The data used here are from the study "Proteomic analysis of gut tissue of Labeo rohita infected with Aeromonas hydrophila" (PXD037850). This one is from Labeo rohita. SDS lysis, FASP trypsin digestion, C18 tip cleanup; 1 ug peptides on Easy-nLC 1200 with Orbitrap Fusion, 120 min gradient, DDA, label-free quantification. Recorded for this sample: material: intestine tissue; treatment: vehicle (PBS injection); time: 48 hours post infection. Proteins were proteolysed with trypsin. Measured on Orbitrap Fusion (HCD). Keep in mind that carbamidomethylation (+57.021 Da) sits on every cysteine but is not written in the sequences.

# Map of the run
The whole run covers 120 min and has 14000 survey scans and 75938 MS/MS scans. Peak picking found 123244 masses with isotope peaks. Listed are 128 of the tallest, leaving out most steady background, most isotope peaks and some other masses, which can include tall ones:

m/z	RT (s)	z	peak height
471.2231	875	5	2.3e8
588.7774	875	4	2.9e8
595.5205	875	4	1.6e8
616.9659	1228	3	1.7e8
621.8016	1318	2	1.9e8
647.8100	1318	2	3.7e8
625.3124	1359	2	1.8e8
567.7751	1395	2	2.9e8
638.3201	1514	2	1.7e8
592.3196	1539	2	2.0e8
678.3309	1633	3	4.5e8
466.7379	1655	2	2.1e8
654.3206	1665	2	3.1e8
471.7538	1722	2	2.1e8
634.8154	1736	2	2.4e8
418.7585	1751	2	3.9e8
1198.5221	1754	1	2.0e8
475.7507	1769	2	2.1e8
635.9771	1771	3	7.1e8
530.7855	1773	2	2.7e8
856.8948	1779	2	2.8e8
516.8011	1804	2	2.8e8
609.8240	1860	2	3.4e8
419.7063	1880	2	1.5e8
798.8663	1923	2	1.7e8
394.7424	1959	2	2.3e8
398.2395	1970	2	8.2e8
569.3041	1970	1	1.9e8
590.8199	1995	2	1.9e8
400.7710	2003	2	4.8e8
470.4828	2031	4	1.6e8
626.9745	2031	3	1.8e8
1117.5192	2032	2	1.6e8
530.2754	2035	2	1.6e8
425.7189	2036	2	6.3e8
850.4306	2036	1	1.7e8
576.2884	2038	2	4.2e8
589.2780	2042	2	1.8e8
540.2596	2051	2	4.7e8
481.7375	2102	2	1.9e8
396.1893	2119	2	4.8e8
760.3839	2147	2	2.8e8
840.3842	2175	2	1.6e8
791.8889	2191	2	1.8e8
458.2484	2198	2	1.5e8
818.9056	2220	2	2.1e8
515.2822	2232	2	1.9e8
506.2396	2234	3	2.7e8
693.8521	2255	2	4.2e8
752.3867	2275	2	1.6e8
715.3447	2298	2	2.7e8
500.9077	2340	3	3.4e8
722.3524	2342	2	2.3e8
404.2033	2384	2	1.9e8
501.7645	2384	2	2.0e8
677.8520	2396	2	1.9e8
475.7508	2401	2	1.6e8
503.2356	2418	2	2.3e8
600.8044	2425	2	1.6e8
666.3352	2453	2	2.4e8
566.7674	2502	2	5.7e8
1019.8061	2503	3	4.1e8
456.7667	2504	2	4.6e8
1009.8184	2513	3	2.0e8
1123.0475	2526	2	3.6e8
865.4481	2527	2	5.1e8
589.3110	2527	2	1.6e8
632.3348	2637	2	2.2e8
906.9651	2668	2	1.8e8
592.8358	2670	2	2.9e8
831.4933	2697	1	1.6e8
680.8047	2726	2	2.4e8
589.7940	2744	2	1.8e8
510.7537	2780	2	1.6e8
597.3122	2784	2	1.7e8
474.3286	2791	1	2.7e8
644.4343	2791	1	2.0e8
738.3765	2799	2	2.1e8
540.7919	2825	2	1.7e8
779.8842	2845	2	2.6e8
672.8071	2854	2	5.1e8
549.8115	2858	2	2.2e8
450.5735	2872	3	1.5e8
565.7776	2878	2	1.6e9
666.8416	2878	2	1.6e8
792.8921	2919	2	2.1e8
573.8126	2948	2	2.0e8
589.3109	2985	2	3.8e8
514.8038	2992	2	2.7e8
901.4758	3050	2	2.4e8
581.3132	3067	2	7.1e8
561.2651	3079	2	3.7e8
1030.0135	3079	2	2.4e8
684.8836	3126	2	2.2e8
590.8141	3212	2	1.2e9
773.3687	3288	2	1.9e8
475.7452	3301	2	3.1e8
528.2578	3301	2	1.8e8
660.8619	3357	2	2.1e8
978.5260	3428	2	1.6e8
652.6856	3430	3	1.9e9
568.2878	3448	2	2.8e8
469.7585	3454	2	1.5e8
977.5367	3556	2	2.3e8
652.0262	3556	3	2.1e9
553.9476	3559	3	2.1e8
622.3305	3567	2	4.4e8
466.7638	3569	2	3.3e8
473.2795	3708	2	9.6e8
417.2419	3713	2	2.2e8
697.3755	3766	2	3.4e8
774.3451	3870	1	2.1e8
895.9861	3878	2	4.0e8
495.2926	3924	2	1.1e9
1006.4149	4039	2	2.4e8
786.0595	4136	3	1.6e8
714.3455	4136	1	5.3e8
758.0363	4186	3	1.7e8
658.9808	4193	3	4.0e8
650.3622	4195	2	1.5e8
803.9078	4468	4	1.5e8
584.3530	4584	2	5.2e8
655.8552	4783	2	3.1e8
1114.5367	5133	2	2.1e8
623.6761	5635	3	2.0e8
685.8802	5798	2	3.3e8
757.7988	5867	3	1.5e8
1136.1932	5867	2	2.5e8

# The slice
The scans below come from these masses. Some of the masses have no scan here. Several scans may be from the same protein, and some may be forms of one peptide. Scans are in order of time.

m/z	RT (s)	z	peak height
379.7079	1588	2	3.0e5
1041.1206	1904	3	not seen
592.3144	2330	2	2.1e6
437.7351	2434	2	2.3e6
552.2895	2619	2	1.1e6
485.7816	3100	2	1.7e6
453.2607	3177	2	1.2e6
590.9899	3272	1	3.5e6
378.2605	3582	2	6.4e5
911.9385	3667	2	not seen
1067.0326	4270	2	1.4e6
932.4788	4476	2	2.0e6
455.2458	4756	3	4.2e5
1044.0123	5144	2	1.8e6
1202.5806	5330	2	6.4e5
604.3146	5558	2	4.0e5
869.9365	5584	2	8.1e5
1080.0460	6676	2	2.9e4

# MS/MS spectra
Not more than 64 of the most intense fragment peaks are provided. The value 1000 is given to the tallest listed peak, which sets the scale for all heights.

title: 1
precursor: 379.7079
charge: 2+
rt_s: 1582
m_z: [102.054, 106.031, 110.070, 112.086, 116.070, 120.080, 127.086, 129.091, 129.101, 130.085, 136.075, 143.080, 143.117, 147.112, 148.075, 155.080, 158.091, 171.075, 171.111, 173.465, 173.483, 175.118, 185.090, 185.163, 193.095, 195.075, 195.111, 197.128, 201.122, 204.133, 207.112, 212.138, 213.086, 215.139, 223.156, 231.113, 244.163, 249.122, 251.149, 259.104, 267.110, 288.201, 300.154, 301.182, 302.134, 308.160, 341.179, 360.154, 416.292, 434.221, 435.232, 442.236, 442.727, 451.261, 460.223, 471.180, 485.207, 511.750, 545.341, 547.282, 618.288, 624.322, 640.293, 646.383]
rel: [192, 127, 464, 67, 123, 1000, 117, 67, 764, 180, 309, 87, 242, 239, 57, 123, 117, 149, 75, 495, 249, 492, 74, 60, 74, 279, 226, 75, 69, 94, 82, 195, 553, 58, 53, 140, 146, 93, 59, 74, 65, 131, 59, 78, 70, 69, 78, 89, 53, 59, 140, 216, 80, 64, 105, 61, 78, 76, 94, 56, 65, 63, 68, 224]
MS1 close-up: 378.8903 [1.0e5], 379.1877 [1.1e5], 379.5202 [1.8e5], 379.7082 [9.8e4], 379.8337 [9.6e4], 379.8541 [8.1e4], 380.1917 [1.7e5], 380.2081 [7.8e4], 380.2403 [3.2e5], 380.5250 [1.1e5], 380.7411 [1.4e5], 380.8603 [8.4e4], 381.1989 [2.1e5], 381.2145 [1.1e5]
Best candidate: no peptide assigned

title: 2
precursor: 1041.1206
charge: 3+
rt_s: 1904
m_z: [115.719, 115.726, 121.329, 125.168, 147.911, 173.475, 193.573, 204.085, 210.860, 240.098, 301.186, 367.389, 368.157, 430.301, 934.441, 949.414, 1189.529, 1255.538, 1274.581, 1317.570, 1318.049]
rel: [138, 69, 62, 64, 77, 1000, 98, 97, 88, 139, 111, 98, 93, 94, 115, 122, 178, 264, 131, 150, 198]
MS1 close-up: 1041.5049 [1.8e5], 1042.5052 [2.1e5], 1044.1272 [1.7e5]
Best candidate: unknown

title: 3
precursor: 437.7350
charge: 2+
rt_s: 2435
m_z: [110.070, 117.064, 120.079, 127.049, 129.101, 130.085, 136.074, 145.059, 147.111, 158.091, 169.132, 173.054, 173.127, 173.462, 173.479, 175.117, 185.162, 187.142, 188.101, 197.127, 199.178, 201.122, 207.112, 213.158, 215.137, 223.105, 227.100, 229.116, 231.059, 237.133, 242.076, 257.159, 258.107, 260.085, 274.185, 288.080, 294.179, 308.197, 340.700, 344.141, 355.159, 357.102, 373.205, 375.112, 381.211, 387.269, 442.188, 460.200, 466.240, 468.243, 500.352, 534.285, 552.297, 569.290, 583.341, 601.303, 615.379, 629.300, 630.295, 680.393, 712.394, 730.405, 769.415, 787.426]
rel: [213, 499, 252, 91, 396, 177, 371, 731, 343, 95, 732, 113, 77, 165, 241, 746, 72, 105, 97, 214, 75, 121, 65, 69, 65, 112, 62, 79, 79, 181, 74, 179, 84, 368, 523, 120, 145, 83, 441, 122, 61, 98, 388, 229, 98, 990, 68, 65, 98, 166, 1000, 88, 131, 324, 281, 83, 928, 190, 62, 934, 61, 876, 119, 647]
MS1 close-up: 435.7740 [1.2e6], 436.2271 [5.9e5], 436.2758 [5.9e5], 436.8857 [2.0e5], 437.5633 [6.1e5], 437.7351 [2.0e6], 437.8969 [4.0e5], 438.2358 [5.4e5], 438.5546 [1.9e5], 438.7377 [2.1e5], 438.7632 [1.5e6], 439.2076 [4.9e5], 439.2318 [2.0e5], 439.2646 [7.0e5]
Best candidate: SGDDLIVR
Probability: 0.99
Runners-up: none in contention
From: Methylglutaconyl-mitochondrial (ROHU_010417, A0A498LUF6)
Peak labels: y4 500.352, y3 387.269, y5 615.379, y6 730.405, y1 175.117, b2 145.059, y7 787.426, y2 274.185, a2 117.064, b3 260.085, b4 375.112, y2-NH3 257.159, int. DDL 344.141, int. DL-CO 201.122, int. GDD 288.080, y7-H2O 769.415, int. GD 173.054, b4-H2O 357.102, y1-NH3 158.091, b2-H2O 127.049, int. DD 231.059, int. DL 229.116, b3-H2O 242.076, int. IV-CO 185.162, int. IV 213.158, y6-H2O 712.394

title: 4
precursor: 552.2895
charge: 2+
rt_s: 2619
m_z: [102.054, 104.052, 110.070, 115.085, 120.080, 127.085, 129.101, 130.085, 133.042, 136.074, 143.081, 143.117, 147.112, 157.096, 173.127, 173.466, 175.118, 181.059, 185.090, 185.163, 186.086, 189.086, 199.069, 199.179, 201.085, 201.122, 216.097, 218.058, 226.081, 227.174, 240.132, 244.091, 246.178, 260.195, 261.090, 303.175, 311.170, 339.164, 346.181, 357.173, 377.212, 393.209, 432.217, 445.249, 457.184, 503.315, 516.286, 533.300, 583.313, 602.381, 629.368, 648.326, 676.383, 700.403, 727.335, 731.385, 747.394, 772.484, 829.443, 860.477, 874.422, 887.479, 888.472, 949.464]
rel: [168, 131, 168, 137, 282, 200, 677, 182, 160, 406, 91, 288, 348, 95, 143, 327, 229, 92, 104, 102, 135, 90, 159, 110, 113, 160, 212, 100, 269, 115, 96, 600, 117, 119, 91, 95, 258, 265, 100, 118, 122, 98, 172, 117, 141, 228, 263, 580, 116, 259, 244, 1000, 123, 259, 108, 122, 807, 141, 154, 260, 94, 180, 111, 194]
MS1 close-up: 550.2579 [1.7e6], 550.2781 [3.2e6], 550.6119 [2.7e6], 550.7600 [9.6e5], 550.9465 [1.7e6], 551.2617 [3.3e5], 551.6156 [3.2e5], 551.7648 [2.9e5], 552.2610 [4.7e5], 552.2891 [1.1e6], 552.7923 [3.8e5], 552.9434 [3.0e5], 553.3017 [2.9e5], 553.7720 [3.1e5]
Best candidate: ENIVDGVTTR
Probability: 0.98
Runners-up: none in contention
From: Protein kinase C (ROHU_021861, A0A498MTD2)
Peak labels: y6 648.326, y7 747.394, b2 244.091, y5 533.300, b2-H2O 226.081, b3-H2O 339.164, y8 860.477, y1 175.118, a2 216.097, a1 102.054, y3 377.212, b3 357.173

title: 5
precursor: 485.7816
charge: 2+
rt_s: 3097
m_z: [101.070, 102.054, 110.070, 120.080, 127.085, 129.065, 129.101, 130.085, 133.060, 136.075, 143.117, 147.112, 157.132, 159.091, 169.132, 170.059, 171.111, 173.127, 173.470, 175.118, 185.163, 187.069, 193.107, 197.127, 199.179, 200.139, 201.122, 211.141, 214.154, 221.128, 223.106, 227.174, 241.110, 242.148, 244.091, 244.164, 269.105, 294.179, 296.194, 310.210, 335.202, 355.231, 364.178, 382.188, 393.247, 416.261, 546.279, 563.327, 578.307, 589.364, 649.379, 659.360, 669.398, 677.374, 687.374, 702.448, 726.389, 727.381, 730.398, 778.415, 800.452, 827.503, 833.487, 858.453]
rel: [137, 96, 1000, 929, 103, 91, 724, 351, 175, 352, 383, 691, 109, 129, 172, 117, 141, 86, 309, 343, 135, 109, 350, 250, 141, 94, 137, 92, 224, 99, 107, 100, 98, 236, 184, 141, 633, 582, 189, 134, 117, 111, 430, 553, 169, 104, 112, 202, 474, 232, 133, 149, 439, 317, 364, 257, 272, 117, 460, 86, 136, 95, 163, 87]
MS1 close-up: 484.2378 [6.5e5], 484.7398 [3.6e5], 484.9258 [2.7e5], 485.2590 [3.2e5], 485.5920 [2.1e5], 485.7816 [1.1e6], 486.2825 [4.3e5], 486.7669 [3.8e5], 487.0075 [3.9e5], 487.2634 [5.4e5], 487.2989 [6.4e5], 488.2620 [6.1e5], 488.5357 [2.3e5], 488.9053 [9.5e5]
Best candidate: HMLPVVFK
Probability: 0.99
Runners-up: none in contention
From: Serine threonine-phosphatase 2A 65 kDa regulatory subunit A beta isoform (ROHU_015798, A0A498NMU7)
Peak labels: imm H 110.070, imm F 120.080, y1-H2O 129.101, y1 147.112, b2 269.105, y2 294.179, b3 382.188, b5 578.307, b3-H2O 364.178, y1-NH3 130.085, b6 677.374, y6 702.448, int. PV 197.127, y5 589.364, int. PVV 296.194, int. PV-CO 169.132, y3 393.247, y7 833.487, b6-H2O 659.360, int. LPV 310.210, a6 649.379, a2 241.110, int. LP 211.141

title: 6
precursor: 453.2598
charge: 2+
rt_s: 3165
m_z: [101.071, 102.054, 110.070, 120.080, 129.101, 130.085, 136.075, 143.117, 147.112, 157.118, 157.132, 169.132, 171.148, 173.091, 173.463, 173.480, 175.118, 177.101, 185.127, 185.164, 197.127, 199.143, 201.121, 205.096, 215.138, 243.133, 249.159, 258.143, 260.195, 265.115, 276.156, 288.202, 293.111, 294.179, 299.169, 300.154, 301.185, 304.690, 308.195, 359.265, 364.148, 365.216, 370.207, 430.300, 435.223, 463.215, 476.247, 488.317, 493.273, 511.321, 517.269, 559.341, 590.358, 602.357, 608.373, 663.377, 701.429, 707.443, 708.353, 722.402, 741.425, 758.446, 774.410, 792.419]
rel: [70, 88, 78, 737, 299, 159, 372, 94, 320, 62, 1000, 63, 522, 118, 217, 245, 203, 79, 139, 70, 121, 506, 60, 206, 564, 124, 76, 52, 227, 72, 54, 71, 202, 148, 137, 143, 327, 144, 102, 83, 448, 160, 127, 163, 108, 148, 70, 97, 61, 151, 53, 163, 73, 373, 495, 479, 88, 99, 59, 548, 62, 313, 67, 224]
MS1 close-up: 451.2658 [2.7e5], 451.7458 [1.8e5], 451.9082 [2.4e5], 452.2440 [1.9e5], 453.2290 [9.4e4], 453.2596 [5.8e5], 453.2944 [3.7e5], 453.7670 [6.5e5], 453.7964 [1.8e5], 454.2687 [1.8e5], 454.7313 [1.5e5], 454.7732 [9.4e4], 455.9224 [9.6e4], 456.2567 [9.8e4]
Best candidate: LEGLQAFK
Probability: 0.99
Runners-up: none in contention
From: Methylglutaconyl-mitochondrial (ROHU_010417, A0A498LUF6)
Peak labels: imm F 120.080, a2 215.138, y6 663.377, y1 147.112, y1-H2O 129.101, y7 792.419, y3 365.216, y1-NH3 130.085, y2 294.179, b3 300.154, int. GLQ 299.169, int. GLQA 370.207, b2 243.133, imm E 102.054, imm Q 101.071, y4-NH3 476.247, y7-H2O 774.410, y4 493.273

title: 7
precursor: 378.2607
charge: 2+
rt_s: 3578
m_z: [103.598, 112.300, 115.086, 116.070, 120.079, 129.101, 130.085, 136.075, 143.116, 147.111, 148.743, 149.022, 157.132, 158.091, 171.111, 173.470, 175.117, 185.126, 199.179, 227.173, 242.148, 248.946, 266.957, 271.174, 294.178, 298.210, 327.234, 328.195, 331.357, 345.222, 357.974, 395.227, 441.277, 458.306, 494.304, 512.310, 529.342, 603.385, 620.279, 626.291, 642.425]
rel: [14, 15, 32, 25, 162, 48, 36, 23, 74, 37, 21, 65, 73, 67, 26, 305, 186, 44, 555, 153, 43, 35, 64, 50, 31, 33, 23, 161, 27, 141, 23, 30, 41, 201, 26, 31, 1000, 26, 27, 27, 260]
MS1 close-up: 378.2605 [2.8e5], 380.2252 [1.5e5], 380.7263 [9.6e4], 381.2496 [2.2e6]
Best candidate: unidentified

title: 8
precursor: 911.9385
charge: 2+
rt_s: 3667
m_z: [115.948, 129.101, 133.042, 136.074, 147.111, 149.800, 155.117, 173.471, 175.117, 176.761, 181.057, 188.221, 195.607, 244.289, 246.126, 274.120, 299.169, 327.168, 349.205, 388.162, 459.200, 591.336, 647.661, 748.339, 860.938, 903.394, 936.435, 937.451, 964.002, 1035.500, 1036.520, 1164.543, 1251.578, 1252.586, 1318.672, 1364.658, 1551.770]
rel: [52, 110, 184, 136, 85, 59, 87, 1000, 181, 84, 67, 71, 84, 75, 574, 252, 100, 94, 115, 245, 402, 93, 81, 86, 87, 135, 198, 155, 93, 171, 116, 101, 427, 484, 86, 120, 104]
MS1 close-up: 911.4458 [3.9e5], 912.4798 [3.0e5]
Best candidate: CINALSEVCGQEITTK
Probability: 0.99
Runners-up: none in contention
From: Serine threonine-phosphatase 2A 65 kDa regulatory subunit A beta isoform (ROHU_015798, A0A498NMU7)
Peak labels: a2 246.126, y11 isotope 1252.586, y11 1251.578, b4 459.200, b2 274.120, b3 388.162, y8 936.435, a1 133.042, y9 1035.500, y12 1364.658, y3 349.205, y1-H2O 129.101, y10 1164.543, int. INA 299.169, y5 591.336, y1 147.111

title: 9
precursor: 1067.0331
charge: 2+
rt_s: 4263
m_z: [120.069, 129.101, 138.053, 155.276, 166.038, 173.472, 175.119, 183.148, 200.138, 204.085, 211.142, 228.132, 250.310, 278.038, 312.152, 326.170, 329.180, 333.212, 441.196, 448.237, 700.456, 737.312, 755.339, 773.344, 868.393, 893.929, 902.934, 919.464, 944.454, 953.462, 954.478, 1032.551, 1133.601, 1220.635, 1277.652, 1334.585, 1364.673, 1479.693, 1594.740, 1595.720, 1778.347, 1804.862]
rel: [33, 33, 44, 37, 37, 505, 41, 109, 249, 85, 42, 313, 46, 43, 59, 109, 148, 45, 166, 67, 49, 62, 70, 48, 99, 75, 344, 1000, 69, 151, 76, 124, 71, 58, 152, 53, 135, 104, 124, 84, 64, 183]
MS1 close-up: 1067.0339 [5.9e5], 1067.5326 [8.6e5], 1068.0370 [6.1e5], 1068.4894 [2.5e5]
Best candidate: NITPLDDSGSTLPSSSLDSVK
Probability: 0.99
Runners-up: none in contention
From: Protein kinase C (ROHU_021861, A0A498MTD2)
Peak labels: y9 919.464, y18++ 902.934, b2 228.132, a2 200.138, y18 1804.862, int. PLDD 441.196, y13 1277.652, y19++ 953.462, b3 329.180, y14 1364.673, y10 1032.551, y16 1594.740, int. PLD 326.170, int. PL-CO 183.148, y15 1479.693, y18-H2O++ 893.929, y11 1133.601, y19-H2O++ 944.454, y4 448.237, b3-NH3 312.152, y12 1220.635, y3 333.212, int. PL 211.142, y1-H2O 129.101

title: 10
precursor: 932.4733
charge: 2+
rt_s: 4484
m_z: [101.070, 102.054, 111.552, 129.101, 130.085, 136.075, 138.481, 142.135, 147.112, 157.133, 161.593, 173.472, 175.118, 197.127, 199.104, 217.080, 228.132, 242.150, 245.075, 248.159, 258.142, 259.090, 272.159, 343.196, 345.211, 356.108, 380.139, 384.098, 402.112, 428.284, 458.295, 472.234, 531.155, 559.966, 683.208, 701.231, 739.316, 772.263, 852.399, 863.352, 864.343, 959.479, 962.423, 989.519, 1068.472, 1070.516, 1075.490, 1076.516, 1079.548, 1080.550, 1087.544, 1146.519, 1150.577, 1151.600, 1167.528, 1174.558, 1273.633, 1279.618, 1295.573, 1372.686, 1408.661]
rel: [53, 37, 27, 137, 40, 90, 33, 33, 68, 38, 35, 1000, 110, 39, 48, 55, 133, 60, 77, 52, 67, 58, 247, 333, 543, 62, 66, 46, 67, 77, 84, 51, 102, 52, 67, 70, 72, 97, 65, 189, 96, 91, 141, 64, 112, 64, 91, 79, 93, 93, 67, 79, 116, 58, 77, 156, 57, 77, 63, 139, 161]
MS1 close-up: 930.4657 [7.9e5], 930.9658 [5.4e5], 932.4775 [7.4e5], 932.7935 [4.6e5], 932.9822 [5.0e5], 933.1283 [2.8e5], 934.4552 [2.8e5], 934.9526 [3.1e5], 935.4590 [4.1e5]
Best candidate: TGLAIEEACYAQVIPTK
Probability: 0.90
Runners-up: none in contention
From: Methylglutaconyl-mitochondrial (ROHU_010417, A0A498LUF6)
Peak labels: y3 345.211, b4 343.196, b3 272.159, y12 1408.661, y1-H2O 129.101, y10 1150.577, y9 isotope 1080.550, y9 1079.548, imm Y 136.075, y4 458.295, y11 1279.618, y1 147.112, int. GLA 242.150, imm Q 101.070, y2 248.159, y1-NH3 130.085, imm E 102.054
Another precursor seems to contribute: AWHESQISEVQVQVSQNTEALQGAR (3+), giving y1 175.118, b6 739.316, b7 852.399, y9 959.479, b9 1068.472, y10 1087.544, b10 1167.528, y12 1273.633

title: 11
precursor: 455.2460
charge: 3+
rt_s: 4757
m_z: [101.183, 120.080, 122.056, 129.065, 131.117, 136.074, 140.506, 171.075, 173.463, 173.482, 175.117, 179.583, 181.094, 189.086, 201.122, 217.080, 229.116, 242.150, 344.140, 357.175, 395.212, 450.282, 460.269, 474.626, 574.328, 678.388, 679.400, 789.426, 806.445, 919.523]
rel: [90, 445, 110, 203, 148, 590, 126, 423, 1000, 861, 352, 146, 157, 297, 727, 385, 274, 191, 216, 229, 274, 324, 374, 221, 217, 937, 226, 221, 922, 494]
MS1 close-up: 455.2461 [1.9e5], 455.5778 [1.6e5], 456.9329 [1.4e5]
Best candidate: TDDILQDIFKR
Probability: 0.99
Runners-up: none in contention
From: 5-formyltetrahydrofolate cyclo-ligase (ROHU_021385, A0A498N9B9)
Peak labels: y5 678.388, y6 806.445, int. DI-CO 201.122, y7 919.523, imm F 120.080, b2 217.080, y7++ 460.269, y1 175.117, y3 450.282, a2 189.086, y6-NH3++ 395.212, int. DI 229.116, int. LQD 357.175, y6-NH3 789.426, y9++ 574.328, int. DDI 344.140, int. LQ 242.150

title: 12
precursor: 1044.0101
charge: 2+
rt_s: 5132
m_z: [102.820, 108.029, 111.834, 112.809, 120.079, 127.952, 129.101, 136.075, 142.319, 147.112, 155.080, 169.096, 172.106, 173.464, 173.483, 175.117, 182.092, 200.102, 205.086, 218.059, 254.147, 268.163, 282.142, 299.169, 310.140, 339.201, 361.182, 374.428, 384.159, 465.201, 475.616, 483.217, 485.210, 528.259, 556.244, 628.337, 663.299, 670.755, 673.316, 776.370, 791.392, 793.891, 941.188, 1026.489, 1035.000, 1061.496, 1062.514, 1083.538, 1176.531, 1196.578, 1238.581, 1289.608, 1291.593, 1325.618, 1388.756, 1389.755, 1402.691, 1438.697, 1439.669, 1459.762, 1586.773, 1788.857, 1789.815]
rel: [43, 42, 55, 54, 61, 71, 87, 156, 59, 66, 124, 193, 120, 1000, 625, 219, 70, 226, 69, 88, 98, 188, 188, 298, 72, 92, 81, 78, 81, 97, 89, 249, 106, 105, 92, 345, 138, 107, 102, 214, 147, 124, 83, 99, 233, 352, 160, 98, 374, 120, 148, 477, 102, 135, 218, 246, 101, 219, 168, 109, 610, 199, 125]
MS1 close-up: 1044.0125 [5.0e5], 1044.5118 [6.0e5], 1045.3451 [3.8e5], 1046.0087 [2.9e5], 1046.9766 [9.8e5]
Best candidate: QAVSDPSILDGLDLTEEER
Probability: 0.99
Runners-up: none in contention
From: Eukaryotic translation initiation factor 2 subunit 1 (H4Q32_011224, A0ABQ8LXW8)
Peak labels: y14 1586.773, y11 1289.608, y10 1176.531, y9 1061.496, b3 299.169, b5-H2O 483.217, prec-H2O++ 1035.000, b2 200.102, y1 175.117, y6 776.370, y16 1788.857, b3-NH3 282.142, y5 663.299, y14++ 793.891, a2 172.106, y12 1402.691, b10 1026.489, b11 1083.538, b2-H2O 182.092

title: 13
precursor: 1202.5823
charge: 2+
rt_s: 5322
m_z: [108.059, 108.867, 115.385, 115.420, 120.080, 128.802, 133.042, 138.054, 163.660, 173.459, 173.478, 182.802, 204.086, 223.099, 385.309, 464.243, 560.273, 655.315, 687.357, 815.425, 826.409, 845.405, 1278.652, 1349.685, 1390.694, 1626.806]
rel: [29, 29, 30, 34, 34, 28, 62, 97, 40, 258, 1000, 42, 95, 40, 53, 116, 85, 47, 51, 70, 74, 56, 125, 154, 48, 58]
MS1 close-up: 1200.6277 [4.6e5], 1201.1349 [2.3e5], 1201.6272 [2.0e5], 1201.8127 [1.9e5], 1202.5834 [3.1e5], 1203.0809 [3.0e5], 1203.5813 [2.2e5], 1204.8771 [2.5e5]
Best candidate: TFCGTPDYIAPEIIAYQPYGK
Probability: 0.60
Runners-up: none in contention
From: a variant or close relative of Protein kinase C (ROHU_021861, A0A498MTD2), if the peptide is right
Peak labels: y12 1349.685, y11 1278.652, y4 464.243, y7 826.409, imm C(cam) 133.042, imm F 120.080

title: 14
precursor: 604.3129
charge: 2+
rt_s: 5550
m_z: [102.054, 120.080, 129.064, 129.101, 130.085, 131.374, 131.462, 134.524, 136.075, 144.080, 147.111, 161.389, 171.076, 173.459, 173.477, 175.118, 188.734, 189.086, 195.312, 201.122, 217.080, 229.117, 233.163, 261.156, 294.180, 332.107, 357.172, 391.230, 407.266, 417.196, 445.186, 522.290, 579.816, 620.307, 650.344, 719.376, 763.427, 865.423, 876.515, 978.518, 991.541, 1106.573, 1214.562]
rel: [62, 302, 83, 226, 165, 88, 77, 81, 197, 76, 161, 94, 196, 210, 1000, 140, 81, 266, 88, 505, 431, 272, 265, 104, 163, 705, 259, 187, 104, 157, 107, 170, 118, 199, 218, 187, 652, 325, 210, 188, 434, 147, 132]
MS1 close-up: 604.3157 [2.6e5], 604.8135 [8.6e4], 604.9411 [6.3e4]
Relative to scan 11, this peptide measures about 156.10 Da lighter. Recurring here: scan 11's b2. Shifted by that mass: that scan's y3 to 294.180 (y2 here), y5 to 522.290 (y4 here), y6 to 650.344 (y5 here), y7 to 763.427 (y6 here).
Best candidate: TDDILQDIFK
Probability: 0.99
Runners-up: none in contention
From: 5-formyltetrahydrofolate cyclo-ligase (ROHU_021385, A0A498N9B9)
Peak labels: b3 332.107, y6 763.427, int. DI-CO 201.122, y8 991.541, b2 217.080, imm F 120.080, int. DI 229.117, a2 189.086, int. IF-CO 233.163, int. LQD 357.172, y1-H2O 129.101, y5 650.344, y7 876.515, y4 522.290, y1-NH3 130.085, y2 294.180, y1 147.111, a4 417.196, y9 1106.573, b4 445.186, y3 407.266, int. IF 261.156

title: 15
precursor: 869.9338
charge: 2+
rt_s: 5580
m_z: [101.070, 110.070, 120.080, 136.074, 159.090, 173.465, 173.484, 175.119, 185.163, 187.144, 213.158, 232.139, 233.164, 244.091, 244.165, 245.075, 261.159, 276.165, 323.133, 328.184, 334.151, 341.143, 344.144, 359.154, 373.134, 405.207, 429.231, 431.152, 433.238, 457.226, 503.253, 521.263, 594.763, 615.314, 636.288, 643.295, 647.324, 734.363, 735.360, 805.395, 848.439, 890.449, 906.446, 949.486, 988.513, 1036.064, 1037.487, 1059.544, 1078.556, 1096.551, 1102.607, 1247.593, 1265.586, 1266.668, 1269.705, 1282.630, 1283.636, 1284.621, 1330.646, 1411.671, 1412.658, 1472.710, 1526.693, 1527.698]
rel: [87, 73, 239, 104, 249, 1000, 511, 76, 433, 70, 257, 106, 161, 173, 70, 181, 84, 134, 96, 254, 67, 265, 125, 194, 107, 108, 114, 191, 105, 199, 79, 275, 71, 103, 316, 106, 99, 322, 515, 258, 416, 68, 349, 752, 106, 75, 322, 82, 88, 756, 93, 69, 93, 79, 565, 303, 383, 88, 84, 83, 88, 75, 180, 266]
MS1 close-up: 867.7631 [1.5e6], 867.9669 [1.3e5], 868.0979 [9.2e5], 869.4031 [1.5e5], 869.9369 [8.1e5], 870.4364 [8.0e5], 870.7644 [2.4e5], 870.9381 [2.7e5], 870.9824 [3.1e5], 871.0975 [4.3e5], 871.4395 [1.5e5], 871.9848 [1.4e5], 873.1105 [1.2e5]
Best candidate: IVDEWFTLVDTSTGR
Probability: 0.99
Runners-up: none in contention
From: Extended synaptotagmin-1-like protein (ROHU_001024, A0A498P1N8)
Peak labels: y10 1096.551, y9 949.486, y7 735.360, a2 185.163, y8 848.439, y11 isotope 1283.636, y6 636.288, y11 1282.630, y5 521.263, y13 isotope 1527.698, b2 213.158, b3 328.184, imm W 159.090, imm F 120.080, b4 457.226, int. DEW 431.152, int. DE 245.075, y13 1526.693, int. VDE 344.144, a4 429.231, y2 232.139, y12 1411.671, y5-H2O 503.253, y1 175.119, int. WF 334.151

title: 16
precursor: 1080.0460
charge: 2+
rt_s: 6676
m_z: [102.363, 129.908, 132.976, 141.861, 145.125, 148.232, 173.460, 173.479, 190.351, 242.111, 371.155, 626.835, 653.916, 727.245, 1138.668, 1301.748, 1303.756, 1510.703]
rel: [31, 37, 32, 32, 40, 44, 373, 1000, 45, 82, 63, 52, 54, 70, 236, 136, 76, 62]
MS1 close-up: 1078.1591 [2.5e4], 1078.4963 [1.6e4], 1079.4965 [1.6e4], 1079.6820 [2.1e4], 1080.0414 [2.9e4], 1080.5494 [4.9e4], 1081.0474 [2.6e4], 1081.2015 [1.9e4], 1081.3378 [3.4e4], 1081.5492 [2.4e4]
Best candidate: (ac)-AGAEGDDSLYPIAVLIDELR
Probability: 0.60
Runners-up: none in contention
From: a variant or close relative of Serine threonine-phosphatase 2A 65 kDa regulatory subunit A beta isoform (ROHU_015798, A0A498NMU7), if the peptide is right
Peak labels: y10 1138.668, y11 1301.748, b3 242.111, b8-H2O 727.245, b4 371.155

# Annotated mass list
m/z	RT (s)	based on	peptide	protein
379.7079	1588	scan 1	no label	-
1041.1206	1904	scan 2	no label	-
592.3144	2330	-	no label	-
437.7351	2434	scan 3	SGDDLIVR	Methylglutaconyl-mitochondrial (A0A498LUF6)
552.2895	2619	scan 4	ENIVDGVTTR	Protein kinase C (A0A498MTD2)
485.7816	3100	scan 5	HMLPVVFK	Serine threonine-phosphatase 2A 65 kDa regulatory subunit A beta isoform (A0A498NMU7)
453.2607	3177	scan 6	LEGLQAFK	Methylglutaconyl-mitochondrial (A0A498LUF6)
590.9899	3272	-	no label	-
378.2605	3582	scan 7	no label	-
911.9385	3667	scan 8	CINALSEVCGQEITTK	Serine threonine-phosphatase 2A 65 kDa regulatory subunit A beta isoform (A0A498NMU7)
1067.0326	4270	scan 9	NITPLDDSGSTLPSSSLDSVK	Protein kinase C (A0A498MTD2)
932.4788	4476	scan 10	TGLAIEEACYAQVIPTK	Methylglutaconyl-mitochondrial (A0A498LUF6)
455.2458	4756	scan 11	TDDILQDIFKR	5-formyltetrahydrofolate cyclo-ligase (A0A498N9B9)
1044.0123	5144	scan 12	QAVSDPSILDGLDLTEEER	Eukaryotic translation initiation factor 2 subunit 1 (A0ABQ8LXW8)
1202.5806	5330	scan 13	TFCGTPDYIAPEIIAYQPYGK (uncertain)	a variant or close relative of Protein kinase C (A0A498MTD2), if the peptide is right
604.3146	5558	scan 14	TDDILQDIFK	5-formyltetrahydrofolate cyclo-ligase (A0A498N9B9)
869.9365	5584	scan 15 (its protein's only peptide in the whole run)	IVDEWFTLVDTSTGR	Extended synaptotagmin-1-like protein (A0A498P1N8) (rests on one peptide)
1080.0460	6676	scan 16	(ac)-AGAEGDDSLYPIAVLIDELR (uncertain)	a variant or close relative of Serine threonine-phosphatase 2A 65 kDa regulatory subunit A beta isoform (A0A498NMU7), if the peptide is right

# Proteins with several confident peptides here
- Scans 3, 6 and 10: 3 peptides of Methylglutaconyl-mitochondrial (ROHU_010417, A0A498LUF6). These scans cover residues 8-15, 219-235 and 238-245 of its 255 residues.
- Scans 4 and 9: 2 peptides of Protein kinase C (ROHU_021861, A0A498MTD2). These scans cover residues 353-373 and 525-534 of its 710 residues. Scan 13 may belong here too.
- Scans 5 and 8: 2 peptides of Serine threonine-phosphatase 2A 65 kDa regulatory subunit A beta isoform (ROHU_015798, A0A498NMU7). These scans cover residues 549-572 of its 632 residues. Scan 16 may belong here too.
- Scans 11 and 14: 2 peptides of 5-formyltetrahydrofolate cyclo-ligase (ROHU_021385, A0A498N9B9). These scans cover residues 79-89 of its 217 residues.